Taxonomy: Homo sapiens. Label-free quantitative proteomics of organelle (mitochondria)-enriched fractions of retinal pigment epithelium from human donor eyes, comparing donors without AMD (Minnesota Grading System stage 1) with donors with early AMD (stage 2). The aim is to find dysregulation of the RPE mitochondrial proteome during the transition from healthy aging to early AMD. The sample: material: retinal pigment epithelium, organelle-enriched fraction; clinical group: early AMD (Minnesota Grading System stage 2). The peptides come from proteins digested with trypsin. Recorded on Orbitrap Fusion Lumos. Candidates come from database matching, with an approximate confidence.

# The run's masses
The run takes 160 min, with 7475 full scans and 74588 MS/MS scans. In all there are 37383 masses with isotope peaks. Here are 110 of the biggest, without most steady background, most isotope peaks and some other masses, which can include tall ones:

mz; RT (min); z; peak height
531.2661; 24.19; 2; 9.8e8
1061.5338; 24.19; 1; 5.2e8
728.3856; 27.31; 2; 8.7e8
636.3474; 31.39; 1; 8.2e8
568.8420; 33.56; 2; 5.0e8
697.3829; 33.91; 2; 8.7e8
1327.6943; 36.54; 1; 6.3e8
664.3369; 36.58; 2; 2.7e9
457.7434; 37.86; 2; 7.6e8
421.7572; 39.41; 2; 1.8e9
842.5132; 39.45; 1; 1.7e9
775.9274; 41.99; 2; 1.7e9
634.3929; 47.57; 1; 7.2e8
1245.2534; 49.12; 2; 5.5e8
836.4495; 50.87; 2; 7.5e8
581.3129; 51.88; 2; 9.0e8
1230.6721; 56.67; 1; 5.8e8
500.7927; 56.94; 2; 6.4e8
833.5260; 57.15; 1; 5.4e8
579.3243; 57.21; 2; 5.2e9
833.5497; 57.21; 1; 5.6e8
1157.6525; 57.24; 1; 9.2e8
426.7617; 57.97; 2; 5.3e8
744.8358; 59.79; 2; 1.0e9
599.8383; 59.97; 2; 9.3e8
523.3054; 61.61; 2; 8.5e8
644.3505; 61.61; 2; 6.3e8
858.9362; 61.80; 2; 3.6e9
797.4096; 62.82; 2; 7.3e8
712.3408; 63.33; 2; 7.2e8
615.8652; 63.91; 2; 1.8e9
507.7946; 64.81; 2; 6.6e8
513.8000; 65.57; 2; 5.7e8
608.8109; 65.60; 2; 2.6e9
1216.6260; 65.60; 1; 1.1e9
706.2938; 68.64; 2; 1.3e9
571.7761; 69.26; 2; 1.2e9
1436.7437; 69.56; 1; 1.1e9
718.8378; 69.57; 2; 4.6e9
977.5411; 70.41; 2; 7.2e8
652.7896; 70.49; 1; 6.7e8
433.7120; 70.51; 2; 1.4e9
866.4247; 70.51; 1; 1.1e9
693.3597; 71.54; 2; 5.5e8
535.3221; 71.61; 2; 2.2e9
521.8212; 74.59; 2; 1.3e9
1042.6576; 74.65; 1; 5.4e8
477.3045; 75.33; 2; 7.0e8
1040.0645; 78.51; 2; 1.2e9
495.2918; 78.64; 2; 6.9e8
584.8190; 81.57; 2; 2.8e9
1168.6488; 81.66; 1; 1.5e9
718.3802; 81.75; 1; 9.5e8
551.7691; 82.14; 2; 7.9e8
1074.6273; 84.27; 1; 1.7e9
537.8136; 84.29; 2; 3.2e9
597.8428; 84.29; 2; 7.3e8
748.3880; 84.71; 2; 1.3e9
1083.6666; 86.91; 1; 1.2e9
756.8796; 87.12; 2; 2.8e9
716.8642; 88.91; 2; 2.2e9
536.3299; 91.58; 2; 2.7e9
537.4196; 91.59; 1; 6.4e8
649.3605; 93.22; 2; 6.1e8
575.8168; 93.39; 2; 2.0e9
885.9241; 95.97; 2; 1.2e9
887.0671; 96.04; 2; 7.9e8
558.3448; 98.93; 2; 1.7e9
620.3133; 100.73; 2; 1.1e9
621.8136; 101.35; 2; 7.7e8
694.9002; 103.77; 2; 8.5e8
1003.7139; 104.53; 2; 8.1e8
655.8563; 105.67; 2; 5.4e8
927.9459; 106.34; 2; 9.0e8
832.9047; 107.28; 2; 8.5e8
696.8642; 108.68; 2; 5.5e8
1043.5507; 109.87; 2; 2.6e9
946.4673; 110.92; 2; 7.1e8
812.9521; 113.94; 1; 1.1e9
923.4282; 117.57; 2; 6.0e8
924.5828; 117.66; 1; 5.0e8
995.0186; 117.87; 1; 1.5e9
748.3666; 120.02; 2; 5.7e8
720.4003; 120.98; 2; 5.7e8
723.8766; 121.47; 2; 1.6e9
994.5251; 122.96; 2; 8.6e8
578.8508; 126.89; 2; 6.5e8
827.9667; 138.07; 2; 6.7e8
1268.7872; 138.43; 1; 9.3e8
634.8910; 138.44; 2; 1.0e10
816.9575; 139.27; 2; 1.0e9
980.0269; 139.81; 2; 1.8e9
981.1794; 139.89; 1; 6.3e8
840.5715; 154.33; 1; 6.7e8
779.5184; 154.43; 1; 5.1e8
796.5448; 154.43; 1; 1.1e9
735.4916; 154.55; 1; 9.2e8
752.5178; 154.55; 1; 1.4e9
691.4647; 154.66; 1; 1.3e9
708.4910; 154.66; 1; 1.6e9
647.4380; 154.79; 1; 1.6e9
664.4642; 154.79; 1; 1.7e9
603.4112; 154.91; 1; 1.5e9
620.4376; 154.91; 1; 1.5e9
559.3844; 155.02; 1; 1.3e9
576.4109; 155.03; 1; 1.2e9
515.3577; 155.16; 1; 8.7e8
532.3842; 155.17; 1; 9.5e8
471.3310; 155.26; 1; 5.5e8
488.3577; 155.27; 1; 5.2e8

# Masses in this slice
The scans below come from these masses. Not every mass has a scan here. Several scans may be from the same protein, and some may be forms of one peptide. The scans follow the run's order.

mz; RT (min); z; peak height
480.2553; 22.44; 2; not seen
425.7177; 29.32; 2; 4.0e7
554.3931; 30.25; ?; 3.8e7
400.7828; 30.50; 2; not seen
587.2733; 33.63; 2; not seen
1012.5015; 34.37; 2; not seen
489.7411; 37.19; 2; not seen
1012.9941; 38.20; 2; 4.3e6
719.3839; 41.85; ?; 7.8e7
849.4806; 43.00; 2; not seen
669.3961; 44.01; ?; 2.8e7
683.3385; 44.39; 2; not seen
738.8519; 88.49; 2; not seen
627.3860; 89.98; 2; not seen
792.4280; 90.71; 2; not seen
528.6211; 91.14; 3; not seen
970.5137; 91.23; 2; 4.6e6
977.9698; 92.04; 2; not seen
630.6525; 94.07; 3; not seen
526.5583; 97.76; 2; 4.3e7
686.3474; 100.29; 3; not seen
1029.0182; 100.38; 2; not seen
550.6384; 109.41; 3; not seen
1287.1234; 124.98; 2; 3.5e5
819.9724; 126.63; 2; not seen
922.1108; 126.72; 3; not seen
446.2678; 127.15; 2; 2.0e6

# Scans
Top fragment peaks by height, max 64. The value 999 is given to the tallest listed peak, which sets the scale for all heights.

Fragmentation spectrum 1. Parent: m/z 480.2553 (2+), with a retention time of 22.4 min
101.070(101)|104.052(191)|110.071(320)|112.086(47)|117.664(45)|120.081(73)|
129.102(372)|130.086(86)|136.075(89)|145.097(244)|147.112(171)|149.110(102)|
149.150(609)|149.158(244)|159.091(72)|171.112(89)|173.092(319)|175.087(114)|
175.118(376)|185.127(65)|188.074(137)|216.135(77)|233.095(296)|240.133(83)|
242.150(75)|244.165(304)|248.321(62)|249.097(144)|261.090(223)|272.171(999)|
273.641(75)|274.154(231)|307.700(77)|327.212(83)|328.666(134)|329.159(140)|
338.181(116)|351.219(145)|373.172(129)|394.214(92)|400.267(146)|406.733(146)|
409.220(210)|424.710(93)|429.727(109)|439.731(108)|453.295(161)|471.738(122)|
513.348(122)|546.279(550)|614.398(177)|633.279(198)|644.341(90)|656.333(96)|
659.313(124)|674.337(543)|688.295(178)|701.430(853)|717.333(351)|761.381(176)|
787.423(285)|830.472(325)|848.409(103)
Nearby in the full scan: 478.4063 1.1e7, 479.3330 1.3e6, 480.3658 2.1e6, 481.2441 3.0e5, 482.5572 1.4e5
Possible peptides: {"TAIQHAYR": 0.99}
Source protein: Two pore channel protein 1 (TPCN1, Q9ULQ1)
Ions assigned:
175.12 y1
338.18 y2
409.22 y3
546.28 y4
273.64 y4^2
674.34 y5
787.42 y6
394.21 y6^2
429.73 y7^2
173.09 b2
329.16 y5-NH3^2
145.10 a2
471.74 prec-NH3^2
101.07 immonium Q
110.07 immonium H
112.09 immonium R-NH3
136.08 immonium Y

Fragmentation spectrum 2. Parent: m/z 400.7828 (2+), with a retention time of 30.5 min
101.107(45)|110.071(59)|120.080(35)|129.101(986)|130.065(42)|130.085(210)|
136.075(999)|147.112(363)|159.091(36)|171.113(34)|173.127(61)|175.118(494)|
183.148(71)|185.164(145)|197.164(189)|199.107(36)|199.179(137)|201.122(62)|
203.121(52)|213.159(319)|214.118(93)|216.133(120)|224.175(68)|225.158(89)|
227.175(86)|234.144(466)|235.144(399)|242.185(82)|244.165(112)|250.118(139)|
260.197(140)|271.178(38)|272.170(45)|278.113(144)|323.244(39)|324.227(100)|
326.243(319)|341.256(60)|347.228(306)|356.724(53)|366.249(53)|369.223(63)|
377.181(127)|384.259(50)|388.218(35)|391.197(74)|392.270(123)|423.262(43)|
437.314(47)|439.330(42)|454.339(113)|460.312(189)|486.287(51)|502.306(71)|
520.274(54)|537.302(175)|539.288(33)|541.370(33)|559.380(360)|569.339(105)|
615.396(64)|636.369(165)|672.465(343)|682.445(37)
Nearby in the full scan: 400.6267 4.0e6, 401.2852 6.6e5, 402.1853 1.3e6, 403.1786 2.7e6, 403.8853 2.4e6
Possible peptides: {"KLVIISK": 0.99}
Source protein: Sodium/iodide cotransporter (SLC5A5, Q92911)
Ions assigned:
147.11 y1
234.14 y2
347.23 y3
460.31 y4
559.38 y5
672.47 y6
242.19 b2
341.26 b3
454.34 b4
129.10 y1-H2O
130.09 y1-NH3
216.13 y2-H2O
541.37 y5-H2O
224.18 b2-H2O
225.16 b2-NH3
323.24 b3-H2O
324.23 b3-NH3
437.31 b4-NH3
101.11 a1
392.27 prec-NH3^2
326.24 internal LVI
439.33 internal LVII

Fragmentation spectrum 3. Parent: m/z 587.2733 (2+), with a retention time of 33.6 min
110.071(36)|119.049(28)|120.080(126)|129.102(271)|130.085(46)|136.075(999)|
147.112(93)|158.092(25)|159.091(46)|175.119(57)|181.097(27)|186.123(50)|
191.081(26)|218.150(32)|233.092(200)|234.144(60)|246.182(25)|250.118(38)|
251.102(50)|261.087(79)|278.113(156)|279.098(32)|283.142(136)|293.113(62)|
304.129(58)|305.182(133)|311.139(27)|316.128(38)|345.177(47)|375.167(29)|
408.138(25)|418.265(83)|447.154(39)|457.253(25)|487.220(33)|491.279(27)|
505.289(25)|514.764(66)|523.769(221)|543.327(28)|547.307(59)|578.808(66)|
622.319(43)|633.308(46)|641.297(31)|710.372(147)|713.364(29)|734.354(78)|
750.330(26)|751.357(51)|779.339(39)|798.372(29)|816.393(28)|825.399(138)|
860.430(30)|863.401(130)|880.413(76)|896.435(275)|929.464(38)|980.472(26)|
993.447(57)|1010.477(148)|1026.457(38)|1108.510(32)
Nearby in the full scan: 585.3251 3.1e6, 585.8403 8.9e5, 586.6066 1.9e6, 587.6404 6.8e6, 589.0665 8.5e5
Possible peptides: {"YNADYELSAK": 0.99}
Source protein: Metaxin-3 (MTX3, Q5HYI7)
Ions assigned:
147.11 y1
218.15 y2
305.18 y3
418.27 y4
547.31 y5
710.37 y6
825.40 y7
896.44 y8
1010.48 y9
278.11 b2
129.10 y1-H2O
130.09 y1-NH3
993.45 y9-NH3
261.09 b2-NH3
447.15 b4-NH3
250.12 a2
293.11 internal YE
408.14 internal DYE
136.08 immonium Y
Likely also present: YDGKWEVEEMKESK [z=3] - y2 234.14, b2 279.10, y4 491.28, y5 622.32, b6 779.34, y7 880.41

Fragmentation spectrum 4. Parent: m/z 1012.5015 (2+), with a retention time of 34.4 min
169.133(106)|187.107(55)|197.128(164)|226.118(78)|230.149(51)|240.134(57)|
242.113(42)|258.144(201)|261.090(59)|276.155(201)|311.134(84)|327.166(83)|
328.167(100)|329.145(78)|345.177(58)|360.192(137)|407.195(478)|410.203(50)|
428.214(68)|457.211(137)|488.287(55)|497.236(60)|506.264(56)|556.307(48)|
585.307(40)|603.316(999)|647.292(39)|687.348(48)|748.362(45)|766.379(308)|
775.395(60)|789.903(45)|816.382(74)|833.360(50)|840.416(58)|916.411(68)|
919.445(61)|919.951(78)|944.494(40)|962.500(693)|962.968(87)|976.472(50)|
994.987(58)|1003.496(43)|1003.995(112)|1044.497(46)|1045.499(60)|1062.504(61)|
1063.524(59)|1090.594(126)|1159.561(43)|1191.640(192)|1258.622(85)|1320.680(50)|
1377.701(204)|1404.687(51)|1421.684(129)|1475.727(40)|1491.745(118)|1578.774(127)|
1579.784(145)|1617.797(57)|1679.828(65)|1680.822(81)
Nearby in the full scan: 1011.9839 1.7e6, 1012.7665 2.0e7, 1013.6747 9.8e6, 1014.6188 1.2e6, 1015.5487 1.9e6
Possible peptides: {"VSGTTSNGETKPVYPVMEK": 0.99}
Source protein: Sodium- and chloride-dependent GABA transporter 2 (SLC6A13, Q9NSD5)
Ions assigned:
276.16 y2
407.20 y3
506.26 y4
603.32 y5
766.38 y6
962.50 y8
1090.59 y9
1191.64 y10
1320.68 y11
1377.70 y12
1491.75 y13
1578.77 y14
1679.83 y15
840.42 y15^2
919.45 y17^2
962.97 y18^2
187.11 b2
345.18 b4
647.29 b7
833.36 b9
1062.50 b11
1159.56 b12
1258.62 b13
1421.68 b14
1617.80 b16
258.14 y2-H2O
585.31 y5-H2O
748.36 y6-H2O
944.49 y8-H2O
226.12 b3-H2O
327.17 b4-H2O
428.21 b5-H2O
1044.50 b11-H2O
1003.50 prec-H2O^2
1004.00 prec-NH3^2
169.13 internal PV-CO
197.13 internal PV
230.15 internal TK
261.09 internal ME
328.17 internal PVM
360.19 internal PVY
457.21 internal PVME
488.29 internal KPVY
687.35 internal PVYPVM
919.95 y17^2 13C
1045.50 b11-H2O 13C
1579.78 y14 13C
1680.82 y15 13C

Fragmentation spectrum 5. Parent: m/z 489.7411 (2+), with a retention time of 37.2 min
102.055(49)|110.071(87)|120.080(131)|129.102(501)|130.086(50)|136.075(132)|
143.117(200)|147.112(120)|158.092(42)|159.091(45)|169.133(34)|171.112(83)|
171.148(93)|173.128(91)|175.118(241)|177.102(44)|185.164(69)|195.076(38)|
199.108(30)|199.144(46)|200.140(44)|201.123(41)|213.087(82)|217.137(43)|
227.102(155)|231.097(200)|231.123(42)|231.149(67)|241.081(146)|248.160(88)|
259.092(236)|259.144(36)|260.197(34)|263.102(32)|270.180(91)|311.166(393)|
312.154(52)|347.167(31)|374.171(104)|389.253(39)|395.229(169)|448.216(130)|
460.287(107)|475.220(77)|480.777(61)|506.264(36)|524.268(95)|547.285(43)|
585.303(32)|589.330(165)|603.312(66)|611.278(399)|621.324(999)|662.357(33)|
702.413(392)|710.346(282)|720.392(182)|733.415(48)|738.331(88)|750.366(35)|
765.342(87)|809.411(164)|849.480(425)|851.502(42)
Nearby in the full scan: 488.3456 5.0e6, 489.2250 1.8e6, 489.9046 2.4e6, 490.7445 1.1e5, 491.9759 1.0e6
Possible peptides: {"EEVPEFTK": 0.99}
Source protein: NADPH--cytochrome P450 reductase (POR, P16435)
Ions assigned:
147.11 y1
248.16 y2
395.23 y3
524.27 y4
621.32 y5
311.17 y5^2
720.39 y6
259.09 b2
129.10 y1-H2O
130.09 y1-NH3
506.26 y4-H2O
603.31 y5-H2O
241.08 b2-H2O
102.06 a1
231.10 a2
374.17 internal PEF
475.22 internal PEFT
120.08 immonium F
Likely also present: GIVVYTGDR [z=2] - b2 171.11, y1 175.12, b3 270.18, y3 347.17, y4 448.22, y5 611.28, y6 710.35, y7 809.41

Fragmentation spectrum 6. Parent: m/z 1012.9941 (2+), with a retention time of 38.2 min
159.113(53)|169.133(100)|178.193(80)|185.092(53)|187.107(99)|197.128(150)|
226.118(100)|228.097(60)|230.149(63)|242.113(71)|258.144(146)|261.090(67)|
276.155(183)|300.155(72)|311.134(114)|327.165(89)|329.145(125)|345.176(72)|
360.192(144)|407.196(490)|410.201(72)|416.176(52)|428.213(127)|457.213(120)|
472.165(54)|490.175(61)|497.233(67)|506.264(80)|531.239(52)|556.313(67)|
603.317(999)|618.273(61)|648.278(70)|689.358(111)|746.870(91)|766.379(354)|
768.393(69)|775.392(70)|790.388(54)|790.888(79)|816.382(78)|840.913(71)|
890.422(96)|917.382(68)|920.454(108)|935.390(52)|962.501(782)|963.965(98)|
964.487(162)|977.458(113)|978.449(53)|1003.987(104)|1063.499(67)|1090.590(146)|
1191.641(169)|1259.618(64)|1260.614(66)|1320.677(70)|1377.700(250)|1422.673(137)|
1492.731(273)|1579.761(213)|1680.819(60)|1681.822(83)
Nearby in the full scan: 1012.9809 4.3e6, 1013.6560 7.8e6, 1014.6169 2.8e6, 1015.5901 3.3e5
Relative to scan 4, this peptide measures about 0.99 Da heavier. Recurring here: scan 4's y4, y5, y6, y8, y9, y10, y11 and y12. Moved by the same mass: that scan's b7 to 648.28, b11 to 1063.50, b13 to 1259.62, b14 to 1422.67, y13 to 1492.73.
Possible peptides: {"VSGTTSN(deam)GETKPVYPVMEK": 0.99}
Source protein: Sodium- and chloride-dependent GABA transporter 2 (SLC6A13, Q9NSD5)
Ions assigned:
276.16 y2
407.20 y3
506.26 y4
603.32 y5
766.38 y6
962.50 y8
1090.59 y9
1191.64 y10
1320.68 y11
1377.70 y12
689.36 y12^2
1492.73 y13
746.87 y13^2
1579.76 y14
790.39 y14^2
1680.82 y15
840.91 y15^2
187.11 b2
345.18 b4
648.28 b7
935.39 b10
1063.50 b11
1259.62 b13
1422.67 b14
258.14 y2-H2O
226.12 b3-H2O
327.17 b4-H2O
428.21 b5-H2O
917.38 b10-H2O
159.11 a2
1003.99 prec-H2O^2
169.13 internal PV-CO
197.13 internal PV
230.15 internal TK
261.09 internal ME
360.19 internal PVY
457.21 internal PVME
556.31 internal PVYPV
790.89 y14^2 13C
1260.61 b13 13C
1681.82 y15 13C

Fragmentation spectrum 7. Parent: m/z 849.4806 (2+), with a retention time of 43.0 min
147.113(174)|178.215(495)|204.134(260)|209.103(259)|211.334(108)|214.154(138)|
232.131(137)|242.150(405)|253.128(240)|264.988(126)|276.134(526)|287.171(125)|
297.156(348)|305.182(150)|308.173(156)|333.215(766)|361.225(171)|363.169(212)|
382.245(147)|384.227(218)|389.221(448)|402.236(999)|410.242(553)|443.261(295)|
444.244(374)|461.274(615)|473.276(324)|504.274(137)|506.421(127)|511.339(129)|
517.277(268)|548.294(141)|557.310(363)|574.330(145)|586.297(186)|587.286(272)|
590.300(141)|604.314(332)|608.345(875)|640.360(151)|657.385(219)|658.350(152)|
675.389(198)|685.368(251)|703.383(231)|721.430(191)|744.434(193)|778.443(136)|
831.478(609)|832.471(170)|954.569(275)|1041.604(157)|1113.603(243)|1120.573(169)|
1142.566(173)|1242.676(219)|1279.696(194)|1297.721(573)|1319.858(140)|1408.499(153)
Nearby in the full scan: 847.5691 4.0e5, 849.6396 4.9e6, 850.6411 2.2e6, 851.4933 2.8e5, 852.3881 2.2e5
Possible peptides: {"QLLGDLLFHISGVTGK": 0.65}
Source protein: Stalled ribosome sensor GCN1 (GCN1, Q92616), if the peptide is right
Ions assigned:
147.11 y1
204.13 y2
305.18 y3
461.27 y5
242.15 b2
640.36 b6
287.17 y3-H2O
443.26 y5-H2O
444.24 y5-NH3
214.15 a2

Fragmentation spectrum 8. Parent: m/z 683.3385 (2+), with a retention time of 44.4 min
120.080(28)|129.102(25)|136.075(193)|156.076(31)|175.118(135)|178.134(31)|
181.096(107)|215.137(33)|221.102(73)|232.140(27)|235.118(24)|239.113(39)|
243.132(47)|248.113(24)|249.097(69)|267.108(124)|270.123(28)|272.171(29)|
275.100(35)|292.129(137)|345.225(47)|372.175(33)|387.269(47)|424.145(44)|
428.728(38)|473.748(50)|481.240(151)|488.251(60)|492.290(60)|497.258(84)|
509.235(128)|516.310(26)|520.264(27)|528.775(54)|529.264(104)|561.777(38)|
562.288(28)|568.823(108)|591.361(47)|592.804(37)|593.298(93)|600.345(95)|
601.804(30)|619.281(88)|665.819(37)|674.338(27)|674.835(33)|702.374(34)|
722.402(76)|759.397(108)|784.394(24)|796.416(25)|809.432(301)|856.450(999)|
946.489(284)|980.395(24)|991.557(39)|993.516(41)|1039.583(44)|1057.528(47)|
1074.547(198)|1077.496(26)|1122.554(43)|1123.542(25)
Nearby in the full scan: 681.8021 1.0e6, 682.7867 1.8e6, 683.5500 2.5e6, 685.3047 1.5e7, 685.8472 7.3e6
Possible peptides: {"YQQHSMVFLGR": 0.99}
Source protein: Two pore channel protein 1 (TPCN1, Q9ULQ1)
Ions assigned:
175.12 y1
232.14 y2
345.23 y3
492.29 y4
591.36 y5
722.40 y6
809.43 y7
946.49 y8
473.75 y8^2
1074.55 y9
601.80 y10^2
292.13 b2
1057.53 y9-NH3
528.78 y9-H2O^2
529.26 y9-NH3^2
592.80 y10-H2O^2
593.30 y10-NH3^2
275.10 b2-NH3
674.34 prec-H2O^2
120.08 immonium F
136.08 immonium Y
674.84 prec-H2O^2 13C

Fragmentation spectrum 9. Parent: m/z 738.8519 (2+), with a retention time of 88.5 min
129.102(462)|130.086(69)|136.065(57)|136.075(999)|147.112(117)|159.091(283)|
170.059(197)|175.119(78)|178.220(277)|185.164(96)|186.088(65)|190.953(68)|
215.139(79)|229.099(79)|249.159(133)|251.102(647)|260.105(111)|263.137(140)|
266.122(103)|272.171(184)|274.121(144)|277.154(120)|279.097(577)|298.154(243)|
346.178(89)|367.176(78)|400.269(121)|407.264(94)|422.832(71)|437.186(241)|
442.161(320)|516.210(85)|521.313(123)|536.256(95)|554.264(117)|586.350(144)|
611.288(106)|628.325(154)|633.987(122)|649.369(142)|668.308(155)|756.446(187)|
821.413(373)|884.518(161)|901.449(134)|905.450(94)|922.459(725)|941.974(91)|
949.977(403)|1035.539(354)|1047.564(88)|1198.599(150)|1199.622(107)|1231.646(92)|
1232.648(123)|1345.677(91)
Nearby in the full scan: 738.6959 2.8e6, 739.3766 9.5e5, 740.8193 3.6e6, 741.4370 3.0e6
Possible peptides: {"DYYLTGDQNFLK": 0.99}
Source protein: Non-lysosomal glucosylceramidase (GBA2, Q9HCG7)
Ions assigned:
147.11 y1
407.26 y3
521.31 y4
649.37 y5
821.41 y7
922.46 y8
1035.54 y9
1198.60 y10
279.10 b2
442.16 b3
129.10 y1-H2O
130.09 y1-NH3
905.45 y8-NH3
251.10 a2
215.14 internal LT
249.16 internal YL-CO
277.15 internal YL
136.08 immonium Y

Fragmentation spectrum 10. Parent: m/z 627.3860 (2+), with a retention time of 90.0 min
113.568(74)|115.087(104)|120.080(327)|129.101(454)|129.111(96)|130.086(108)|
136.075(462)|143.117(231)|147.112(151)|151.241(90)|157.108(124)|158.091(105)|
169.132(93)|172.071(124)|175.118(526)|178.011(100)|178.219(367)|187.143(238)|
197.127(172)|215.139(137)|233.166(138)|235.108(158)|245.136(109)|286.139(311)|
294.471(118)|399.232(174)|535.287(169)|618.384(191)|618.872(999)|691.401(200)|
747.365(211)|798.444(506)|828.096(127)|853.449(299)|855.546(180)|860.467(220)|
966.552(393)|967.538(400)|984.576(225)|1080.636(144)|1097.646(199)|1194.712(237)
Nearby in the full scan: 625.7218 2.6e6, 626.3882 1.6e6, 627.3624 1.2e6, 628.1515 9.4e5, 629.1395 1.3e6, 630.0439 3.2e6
Possible peptides: {"RLEGILGGLGLR": 0.90}
Source protein: Haloacid dehalogenase-like hydrolase domain-containing protein 3 (HDHD3, Q9BSH5)
Ions assigned:
175.12 y1
855.55 y9
984.58 y10
1097.65 y11
399.23 b3
966.55 b10
157.11 y1-H2O
158.09 y1-NH3
967.54 y10-NH3
1080.64 y11-NH3
129.11 a1
618.38 prec-H2O^2
618.87 prec-NH3^2

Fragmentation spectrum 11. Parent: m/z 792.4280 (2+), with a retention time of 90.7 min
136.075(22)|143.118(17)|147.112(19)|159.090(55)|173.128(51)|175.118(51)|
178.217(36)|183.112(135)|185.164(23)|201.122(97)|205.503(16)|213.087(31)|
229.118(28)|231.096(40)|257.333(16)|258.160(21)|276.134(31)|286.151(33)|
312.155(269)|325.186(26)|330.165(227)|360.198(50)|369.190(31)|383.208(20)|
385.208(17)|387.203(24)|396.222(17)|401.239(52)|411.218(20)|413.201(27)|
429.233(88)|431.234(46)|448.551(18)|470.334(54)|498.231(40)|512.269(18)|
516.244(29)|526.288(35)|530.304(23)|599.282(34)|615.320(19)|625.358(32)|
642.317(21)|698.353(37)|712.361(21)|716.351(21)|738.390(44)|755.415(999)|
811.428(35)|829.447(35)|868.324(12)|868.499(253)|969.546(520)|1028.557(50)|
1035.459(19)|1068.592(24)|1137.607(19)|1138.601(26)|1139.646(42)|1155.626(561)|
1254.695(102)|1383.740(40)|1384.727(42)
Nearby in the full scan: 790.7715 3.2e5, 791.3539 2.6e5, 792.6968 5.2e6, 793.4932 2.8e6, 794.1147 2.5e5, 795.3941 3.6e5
Possible peptides: {"VTEVWTLPQVAGQR": 0.99}
Source protein: Retinol-binding protein 3 (RBP3, P10745)
Ions assigned:
175.12 y1
360.20 y3
431.23 y4
530.30 y5
755.42 y7
868.50 y8
969.55 y9
1155.63 y10
1254.70 y11
1383.74 y12
201.12 b2
330.17 b3
429.23 b4
615.32 b5
716.35 b6
829.45 b7
286.15 y2-NH3
738.39 y7-NH3
1137.61 y10-H2O
1138.60 y10-NH3
183.11 b2-H2O
312.16 b3-H2O
411.22 b4-H2O
698.35 b6-H2O
811.43 b7-H2O
173.13 a2
401.24 a4
213.09 internal TE-H2O
229.12 internal EV
231.10 internal TE
325.19 internal PQV
369.19 internal VWT-H2O
387.20 internal VWT
396.22 internal PQVA
516.24 internal TEVW
159.09 immonium W

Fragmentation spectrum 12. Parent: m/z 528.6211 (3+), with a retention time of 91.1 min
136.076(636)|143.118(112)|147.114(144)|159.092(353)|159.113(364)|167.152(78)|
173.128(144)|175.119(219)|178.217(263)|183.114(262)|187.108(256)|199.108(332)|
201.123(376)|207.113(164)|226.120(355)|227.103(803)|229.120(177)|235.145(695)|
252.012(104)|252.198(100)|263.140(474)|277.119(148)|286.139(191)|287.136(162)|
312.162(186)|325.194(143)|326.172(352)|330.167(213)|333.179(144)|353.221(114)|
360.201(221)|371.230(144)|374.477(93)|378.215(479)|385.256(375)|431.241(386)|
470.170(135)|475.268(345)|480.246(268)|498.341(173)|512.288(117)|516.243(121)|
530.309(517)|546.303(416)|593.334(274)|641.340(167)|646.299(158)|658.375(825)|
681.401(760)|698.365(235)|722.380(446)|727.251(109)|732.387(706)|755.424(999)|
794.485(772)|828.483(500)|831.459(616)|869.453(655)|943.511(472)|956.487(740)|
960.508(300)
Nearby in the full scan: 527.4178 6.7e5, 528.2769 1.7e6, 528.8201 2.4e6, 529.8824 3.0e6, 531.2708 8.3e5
The same neutral mass as scan 11, at another charge and at about the same time. Shared peaks include that scan's b2, b3, y1, y3, y4, y5 and y7.
Possible peptides: {"VTEVWTLPQVAGQR": 0.99}
Source protein: Retinol-binding protein 3 (RBP3, P10745)
Ions assigned:
175.12 y1
360.20 y3
431.24 y4
530.31 y5
658.38 y6
755.42 y7
378.22 y7^2
201.12 b2
330.17 b3
641.34 y6-NH3
183.11 b2-H2O
312.16 b3-H2O
698.37 b6-H2O
173.13 a2
159.09 immonium W

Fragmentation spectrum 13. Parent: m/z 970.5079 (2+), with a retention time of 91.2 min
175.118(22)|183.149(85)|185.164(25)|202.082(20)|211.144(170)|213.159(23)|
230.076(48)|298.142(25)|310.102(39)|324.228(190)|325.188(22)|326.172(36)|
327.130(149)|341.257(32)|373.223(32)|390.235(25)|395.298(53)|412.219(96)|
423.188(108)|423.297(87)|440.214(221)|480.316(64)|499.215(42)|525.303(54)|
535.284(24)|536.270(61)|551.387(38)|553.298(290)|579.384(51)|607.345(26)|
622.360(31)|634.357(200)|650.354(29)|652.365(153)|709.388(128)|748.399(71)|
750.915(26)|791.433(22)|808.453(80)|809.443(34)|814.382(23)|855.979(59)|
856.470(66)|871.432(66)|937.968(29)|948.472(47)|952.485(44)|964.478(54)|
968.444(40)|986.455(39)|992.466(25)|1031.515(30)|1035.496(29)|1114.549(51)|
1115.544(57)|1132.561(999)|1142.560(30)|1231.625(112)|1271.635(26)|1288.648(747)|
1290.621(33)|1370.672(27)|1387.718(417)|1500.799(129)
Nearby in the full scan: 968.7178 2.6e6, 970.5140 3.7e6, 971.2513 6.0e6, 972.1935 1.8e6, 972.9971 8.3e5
Possible peptides: {"NDPLLVGVPASENPFKDK": 0.99}
Source protein: Guanine nucleotide-binding protein G(I)/G(S)/G(O) subunit gamma-7 (GNG7, O60262)
Ions assigned:
390.24 y3
634.36 y5
748.40 y6
964.48 y8
1035.50 y9
1132.56 y10
1231.63 y11
1288.65 y12
1387.72 y13
1500.80 y14
750.92 y14^2
855.98 y16^2
230.08 b2
327.13 b3
440.21 b4
553.30 b5
652.37 b6
709.39 b7
808.45 b8
1114.55 y10-H2O
1115.54 y10-NH3
1271.64 y12-NH3
310.10 b3-NH3
423.19 b4-NH3
535.28 b5-H2O
536.27 b5-NH3
791.43 b8-NH3
202.08 a2
412.22 a4
525.30 a5
183.15 internal PL-CO
185.16 internal LV-CO
211.14 internal PL
213.16 internal LV
324.23 internal PLL
325.19 internal GVPA
326.17 internal DPL
373.22 internal PFK
423.30 internal PLLV
480.32 internal PLLVG
499.22 internal PASEN
579.38 internal PLLVGV

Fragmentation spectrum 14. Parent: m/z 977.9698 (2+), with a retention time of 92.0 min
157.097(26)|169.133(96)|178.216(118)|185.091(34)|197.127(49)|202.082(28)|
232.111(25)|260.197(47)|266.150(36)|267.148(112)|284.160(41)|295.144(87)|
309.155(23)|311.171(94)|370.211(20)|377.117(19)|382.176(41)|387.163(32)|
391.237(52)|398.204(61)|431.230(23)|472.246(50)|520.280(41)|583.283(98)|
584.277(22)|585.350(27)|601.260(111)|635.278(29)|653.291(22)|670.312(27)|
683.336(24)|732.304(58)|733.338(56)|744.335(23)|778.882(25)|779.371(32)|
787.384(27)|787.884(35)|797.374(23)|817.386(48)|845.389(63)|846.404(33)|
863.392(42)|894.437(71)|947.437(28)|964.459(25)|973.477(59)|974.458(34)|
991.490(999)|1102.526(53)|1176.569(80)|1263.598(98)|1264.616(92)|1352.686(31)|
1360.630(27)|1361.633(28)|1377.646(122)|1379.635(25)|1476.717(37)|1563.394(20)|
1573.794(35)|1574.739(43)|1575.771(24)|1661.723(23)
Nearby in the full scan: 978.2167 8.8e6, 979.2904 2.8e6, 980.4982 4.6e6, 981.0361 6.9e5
Possible peptides: {"FFSPVNSGQPPNYEMLK": 0.99}
Source protein: Interferon-induced transmembrane protein 3 (IFITM3, Q01628) (or a close relative)
Ions assigned:
260.20 y2
391.24 y3
520.28 y4
683.34 y5
797.37 y6
894.44 y7
991.49 y8
1176.57 y10
1263.60 y11
1377.65 y12
1476.72 y13
787.38 y14^2
295.14 b2
382.18 b3
779.37 b7
964.46 b9
973.48 y8-H2O
974.46 y8-NH3
1102.53 y9-NH3
1360.63 y12-NH3
778.88 y14-NH3^2
947.44 b9-NH3
267.15 a2
157.10 internal SP-CO
169.13 internal PV-CO
185.09 internal SP
197.13 internal PV
202.08 internal NS
266.15 internal SPV-H2O
284.16 internal SPV
309.16 internal PPN
311.17 internal PVN
387.16 internal NSGQ
398.20 internal SPVN
431.23 internal FSPV
583.28 internal PVNSGQ
601.26 internal PPNYE
732.30 internal PPNYEM
787.88 y14^2 13C
1361.63 y12-NH3 13C

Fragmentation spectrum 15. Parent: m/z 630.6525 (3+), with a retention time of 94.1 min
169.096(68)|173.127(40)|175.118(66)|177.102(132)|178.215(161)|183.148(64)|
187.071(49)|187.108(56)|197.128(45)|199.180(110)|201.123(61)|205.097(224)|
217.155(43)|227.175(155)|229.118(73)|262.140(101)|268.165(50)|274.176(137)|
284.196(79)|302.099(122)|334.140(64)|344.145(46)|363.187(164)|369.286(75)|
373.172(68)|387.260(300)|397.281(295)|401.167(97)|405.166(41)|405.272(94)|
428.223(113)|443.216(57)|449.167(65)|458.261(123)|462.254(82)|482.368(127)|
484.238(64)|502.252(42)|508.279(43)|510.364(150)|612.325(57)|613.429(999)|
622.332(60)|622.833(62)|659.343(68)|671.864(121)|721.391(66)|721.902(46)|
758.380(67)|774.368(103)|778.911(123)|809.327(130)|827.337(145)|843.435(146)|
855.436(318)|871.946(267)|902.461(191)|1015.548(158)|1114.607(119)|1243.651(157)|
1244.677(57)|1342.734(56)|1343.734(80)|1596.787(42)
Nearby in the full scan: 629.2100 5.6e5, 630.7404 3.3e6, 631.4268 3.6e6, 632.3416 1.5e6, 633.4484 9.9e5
Possible peptides: {"FGEDVVEVIKDSNPVDK": 0.99}
Source protein: Dedicator of cytokinesis protein 7 (DOCK7, Q96N67)
Ions assigned:
262.14 y2
458.26 y4
659.34 y6
774.37 y7
902.46 y8
1015.55 y9
508.28 y9^2
1114.61 y10
1243.65 y11
622.33 y11^2
1342.73 y12
671.86 y12^2
721.39 y13^2
778.91 y14^2
843.44 y15^2
871.95 y16^2
205.10 b2
334.14 b3
449.17 b4
443.22 y8-NH3^2
177.10 a2
302.10 internal GED
344.15 internal EDV
401.17 internal GEDV
622.83 y11^2 13C
1343.73 y12 13C

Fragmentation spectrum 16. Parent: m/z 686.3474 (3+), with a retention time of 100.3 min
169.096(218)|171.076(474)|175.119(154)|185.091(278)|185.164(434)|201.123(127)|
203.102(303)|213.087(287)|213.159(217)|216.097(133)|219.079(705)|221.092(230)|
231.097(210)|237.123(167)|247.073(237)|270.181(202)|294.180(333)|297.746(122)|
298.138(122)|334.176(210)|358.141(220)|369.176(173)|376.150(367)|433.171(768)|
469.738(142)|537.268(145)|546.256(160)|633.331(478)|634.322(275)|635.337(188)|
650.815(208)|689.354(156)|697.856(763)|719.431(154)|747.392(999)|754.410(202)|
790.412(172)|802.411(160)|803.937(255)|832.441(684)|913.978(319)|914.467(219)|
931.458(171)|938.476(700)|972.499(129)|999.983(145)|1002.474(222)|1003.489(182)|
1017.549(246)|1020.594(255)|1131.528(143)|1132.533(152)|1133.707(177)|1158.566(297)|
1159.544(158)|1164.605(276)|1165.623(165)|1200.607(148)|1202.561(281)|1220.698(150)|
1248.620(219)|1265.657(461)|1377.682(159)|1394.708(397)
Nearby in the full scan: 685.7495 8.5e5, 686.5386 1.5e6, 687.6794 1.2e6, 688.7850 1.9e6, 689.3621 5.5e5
Possible peptides: {"ETYGLVETFNLRPNEFK": 0.99}
Source protein: ATP synthase mitochondrial F1 complex assembly factor 1 (ATPAF1, Q5TC12)
Ions assigned:
294.18 y2
537.27 y4
634.32 y5
790.41 y6
1017.55 y8
1164.61 y9
1265.66 y10
633.33 y10^2
1394.71 y11
697.86 y11^2
747.39 y12^2
803.94 y13^2
832.44 y14^2
913.98 y15^2
231.10 b2
1248.62 y10-NH3
1377.68 y11-NH3
689.35 y11-NH3^2
213.09 b2-H2O
376.15 b3-H2O
433.17 b4-H2O
546.26 b5-H2O
203.10 a2
185.16 internal LV-CO
213.16 internal LV
221.09 internal YG
270.18 internal GLV
334.18 internal YGL

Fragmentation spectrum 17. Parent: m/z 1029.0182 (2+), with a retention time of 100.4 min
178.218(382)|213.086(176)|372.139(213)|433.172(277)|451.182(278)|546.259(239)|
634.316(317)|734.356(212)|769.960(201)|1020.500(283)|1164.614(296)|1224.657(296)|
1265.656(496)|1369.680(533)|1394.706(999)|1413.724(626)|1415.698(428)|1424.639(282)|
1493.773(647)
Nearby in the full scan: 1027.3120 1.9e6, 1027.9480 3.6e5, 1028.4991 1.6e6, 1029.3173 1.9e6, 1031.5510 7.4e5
Same neutral mass as scan 16, in a different charge state and at about the same time. Shared peaks include that scan's y5, y9, y10 and y11.
Possible peptides: {"ETYGLVETFNLRPNEFK": 0.90}
Source protein: ATP synthase mitochondrial F1 complex assembly factor 1 (ATPAF1, Q5TC12)
Ions assigned:
634.32 y5
1164.61 y9
1265.66 y10
1394.71 y11
1493.77 y12
451.18 b4
213.09 b2-H2O
433.17 b4-H2O
546.26 b5-H2O
1020.50 prec-NH3^2

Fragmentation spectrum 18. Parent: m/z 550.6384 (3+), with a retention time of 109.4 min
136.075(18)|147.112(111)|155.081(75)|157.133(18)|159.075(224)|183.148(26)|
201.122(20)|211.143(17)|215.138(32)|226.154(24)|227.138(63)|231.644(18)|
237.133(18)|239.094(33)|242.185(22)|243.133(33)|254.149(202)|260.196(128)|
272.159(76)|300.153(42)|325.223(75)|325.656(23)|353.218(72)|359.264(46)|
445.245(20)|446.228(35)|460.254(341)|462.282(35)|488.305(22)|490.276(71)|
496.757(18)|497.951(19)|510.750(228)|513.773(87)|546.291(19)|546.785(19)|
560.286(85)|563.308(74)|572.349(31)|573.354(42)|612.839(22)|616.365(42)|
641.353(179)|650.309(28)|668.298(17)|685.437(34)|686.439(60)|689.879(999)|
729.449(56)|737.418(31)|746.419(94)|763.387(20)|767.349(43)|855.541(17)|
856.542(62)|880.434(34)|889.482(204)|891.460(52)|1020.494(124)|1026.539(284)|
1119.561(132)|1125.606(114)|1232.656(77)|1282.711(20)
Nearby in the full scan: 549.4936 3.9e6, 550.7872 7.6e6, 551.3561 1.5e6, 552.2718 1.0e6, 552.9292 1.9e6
Possible peptides: {"SALPGVVHC(cam)LQEVLK": 0.99}
Source protein: Retinol-binding protein 3 (RBP3, P10745)
Ions assigned:
147.11 y1
260.20 y2
359.26 y3
488.31 y4
616.37 y5
729.45 y6
889.48 y7
445.25 y7^2
1026.54 y8
513.77 y8^2
1125.61 y9
563.31 y9^2
612.84 y10^2
641.35 y11^2
689.88 y12^2
460.25 y12^3
746.42 y13^2
497.95 y13^3
159.08 b2
272.16 b3
242.19 y2-H2O
737.42 y13-H2O^2
254.15 b3-H2O
155.08 internal PG
183.15 internal LP-CO
211.14 internal LP
237.13 internal VH
353.22 internal PGVV
490.28 internal PGVVH
650.31 internal PGVVHC(cam)

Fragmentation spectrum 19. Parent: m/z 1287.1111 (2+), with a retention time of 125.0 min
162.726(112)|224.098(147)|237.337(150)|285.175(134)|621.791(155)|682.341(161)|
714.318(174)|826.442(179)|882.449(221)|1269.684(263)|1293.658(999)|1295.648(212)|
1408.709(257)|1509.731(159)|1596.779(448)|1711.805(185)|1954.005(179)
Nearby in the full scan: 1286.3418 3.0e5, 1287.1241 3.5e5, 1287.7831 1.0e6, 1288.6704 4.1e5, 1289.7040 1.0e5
Possible peptides: {"LNFSGETLDSTDPSNLSLMAYAAR": 0.90}
Source protein: NLR family member X1 (NLRX1, Q86UT6)
Ions assigned:
682.34 y6
882.45 y8
1293.66 y12
1408.71 y13
1509.73 y14
1596.78 y15
1711.81 y16

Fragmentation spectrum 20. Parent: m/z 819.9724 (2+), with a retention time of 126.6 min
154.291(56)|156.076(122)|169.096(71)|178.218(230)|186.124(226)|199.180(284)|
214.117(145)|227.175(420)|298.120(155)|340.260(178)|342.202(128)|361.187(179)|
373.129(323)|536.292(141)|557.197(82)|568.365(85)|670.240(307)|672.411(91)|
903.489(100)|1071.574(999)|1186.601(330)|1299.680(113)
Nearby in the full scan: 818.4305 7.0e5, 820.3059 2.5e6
Possible peptides: {"LLLLDPATGELQLSR": 0.90}
Source protein: Cadherin EGF LAG seven-pass G-type receptor 1 (CELSR1, Q9NYQ6)
Ions assigned:
903.49 y8
1071.57 y10
536.29 y10^2
1186.60 y11
1299.68 y12
227.18 b2
340.26 b3
568.37 b5
199.18 a2
169.10 internal PA
342.20 internal LLD

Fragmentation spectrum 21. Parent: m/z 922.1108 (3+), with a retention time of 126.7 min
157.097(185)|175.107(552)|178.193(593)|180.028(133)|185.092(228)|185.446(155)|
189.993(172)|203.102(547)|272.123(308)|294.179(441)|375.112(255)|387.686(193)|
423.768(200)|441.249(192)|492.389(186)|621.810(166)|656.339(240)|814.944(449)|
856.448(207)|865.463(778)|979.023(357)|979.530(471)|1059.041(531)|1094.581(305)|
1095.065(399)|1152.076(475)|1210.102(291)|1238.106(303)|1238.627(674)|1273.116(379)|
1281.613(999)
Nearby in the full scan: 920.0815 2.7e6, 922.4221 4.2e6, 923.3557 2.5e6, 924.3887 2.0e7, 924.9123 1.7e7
Possible peptides: {"TTSGDDAC(cam)NLTSFRPATLTVTNFFK": 0.99}
Source protein: Dedicator of cytokinesis protein 7 (DOCK7, Q96N67)
Ions assigned:
294.18 y2
441.25 y3
656.34 y5
856.45 y7
814.94 y14^2
865.46 y15^2
979.02 y17^2
1059.04 y18^2
1094.58 y19^2
1152.08 y20^2
1238.11 y22^2
1281.61 y23^2
203.10 b2
1273.12 y23-NH3^2
185.09 b2-H2O
272.12 b3-H2O
175.11 a2
375.11 internal SGDD
979.53 y17^2 13C

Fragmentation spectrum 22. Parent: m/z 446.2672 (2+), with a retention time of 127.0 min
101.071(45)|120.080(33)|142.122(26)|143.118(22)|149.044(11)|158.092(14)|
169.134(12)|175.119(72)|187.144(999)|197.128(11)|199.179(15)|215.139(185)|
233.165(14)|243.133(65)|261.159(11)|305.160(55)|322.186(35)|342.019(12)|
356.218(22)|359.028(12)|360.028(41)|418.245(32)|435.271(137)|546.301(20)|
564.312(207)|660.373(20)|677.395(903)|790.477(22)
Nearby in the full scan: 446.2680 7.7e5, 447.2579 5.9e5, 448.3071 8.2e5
Possible peptides: {"TILELFR": 0.99}
Source protein: Solute carrier family 2, facilitated glucose transporter member 1 (SLC2A1, P11166)
Ions assigned:
175.12 y1
322.19 y2
435.27 y3
564.31 y4
677.40 y5
790.48 y6
215.14 b2
158.09 y1-NH3
305.16 y2-NH3
418.25 y3-NH3
546.30 y4-H2O
660.37 y5-NH3
197.13 b2-H2O
187.14 a2
233.17 internal LF-CO
243.13 internal LE
261.16 internal LF
356.22 internal ILE
120.08 immonium F

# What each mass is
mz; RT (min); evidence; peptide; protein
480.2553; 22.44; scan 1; TAIQHAYR; TPCN1
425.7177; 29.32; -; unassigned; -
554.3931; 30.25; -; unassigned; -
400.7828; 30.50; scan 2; KLVIISK; SLC5A5
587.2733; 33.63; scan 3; YNADYELSAK; MTX3
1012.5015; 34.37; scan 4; VSGTTSNGETKPVYPVMEK; SLC6A13
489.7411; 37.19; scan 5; EEVPEFTK; POR
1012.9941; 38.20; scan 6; VSGTTSN(deam)GETKPVYPVMEK; SLC6A13
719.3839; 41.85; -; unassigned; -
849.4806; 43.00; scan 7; QLLGDLLFHISGVTGK (uncertain); GCN1, if the peptide is right
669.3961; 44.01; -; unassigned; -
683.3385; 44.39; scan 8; YQQHSMVFLGR; TPCN1
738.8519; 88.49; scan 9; DYYLTGDQNFLK; GBA2
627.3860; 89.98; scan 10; RLEGILGGLGLR; HDHD3
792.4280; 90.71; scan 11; VTEVWTLPQVAGQR; RBP3
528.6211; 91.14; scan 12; VTEVWTLPQVAGQR; RBP3
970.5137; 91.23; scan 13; NDPLLVGVPASENPFKDK; GNG7
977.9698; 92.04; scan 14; FFSPVNSGQPPNYEMLK; IFITM3 (or a close relative)
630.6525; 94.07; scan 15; FGEDVVEVIKDSNPVDK; DOCK7
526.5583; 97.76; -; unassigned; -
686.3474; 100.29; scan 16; ETYGLVETFNLRPNEFK; ATPAF1
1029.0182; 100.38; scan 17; ETYGLVETFNLRPNEFK; ATPAF1
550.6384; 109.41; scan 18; SALPGVVHC(cam)LQEVLK; RBP3
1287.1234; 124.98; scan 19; LNFSGETLDSTDPSNLSLMAYAAR; NLRX1
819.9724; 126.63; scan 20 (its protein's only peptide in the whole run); LLLLDPATGELQLSR; CELSR1 (rests on one peptide)
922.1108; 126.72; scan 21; TTSGDDAC(cam)NLTSFRPATLTVTNFFK; DOCK7
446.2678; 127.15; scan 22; TILELFR; SLC2A1

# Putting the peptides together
- Scans 1 and 8: 2 peptides of Two pore channel protein 1 (TPCN1, Q9ULQ1). These scans cover residues 340-347 and 750-760 of its 816 residues.
- Scans 11, 12 and 18: 2 peptides of Retinol-binding protein 3 (RBP3, P10745). These scans cover residues 324-338 and 820-833 of its 1247 residues.
- Scans 15 and 21: 2 peptides of Dedicator of cytokinesis protein 7 (DOCK7, Q96N67). These scans cover residues 450-474 and 1885-1901 of its 2140 residues.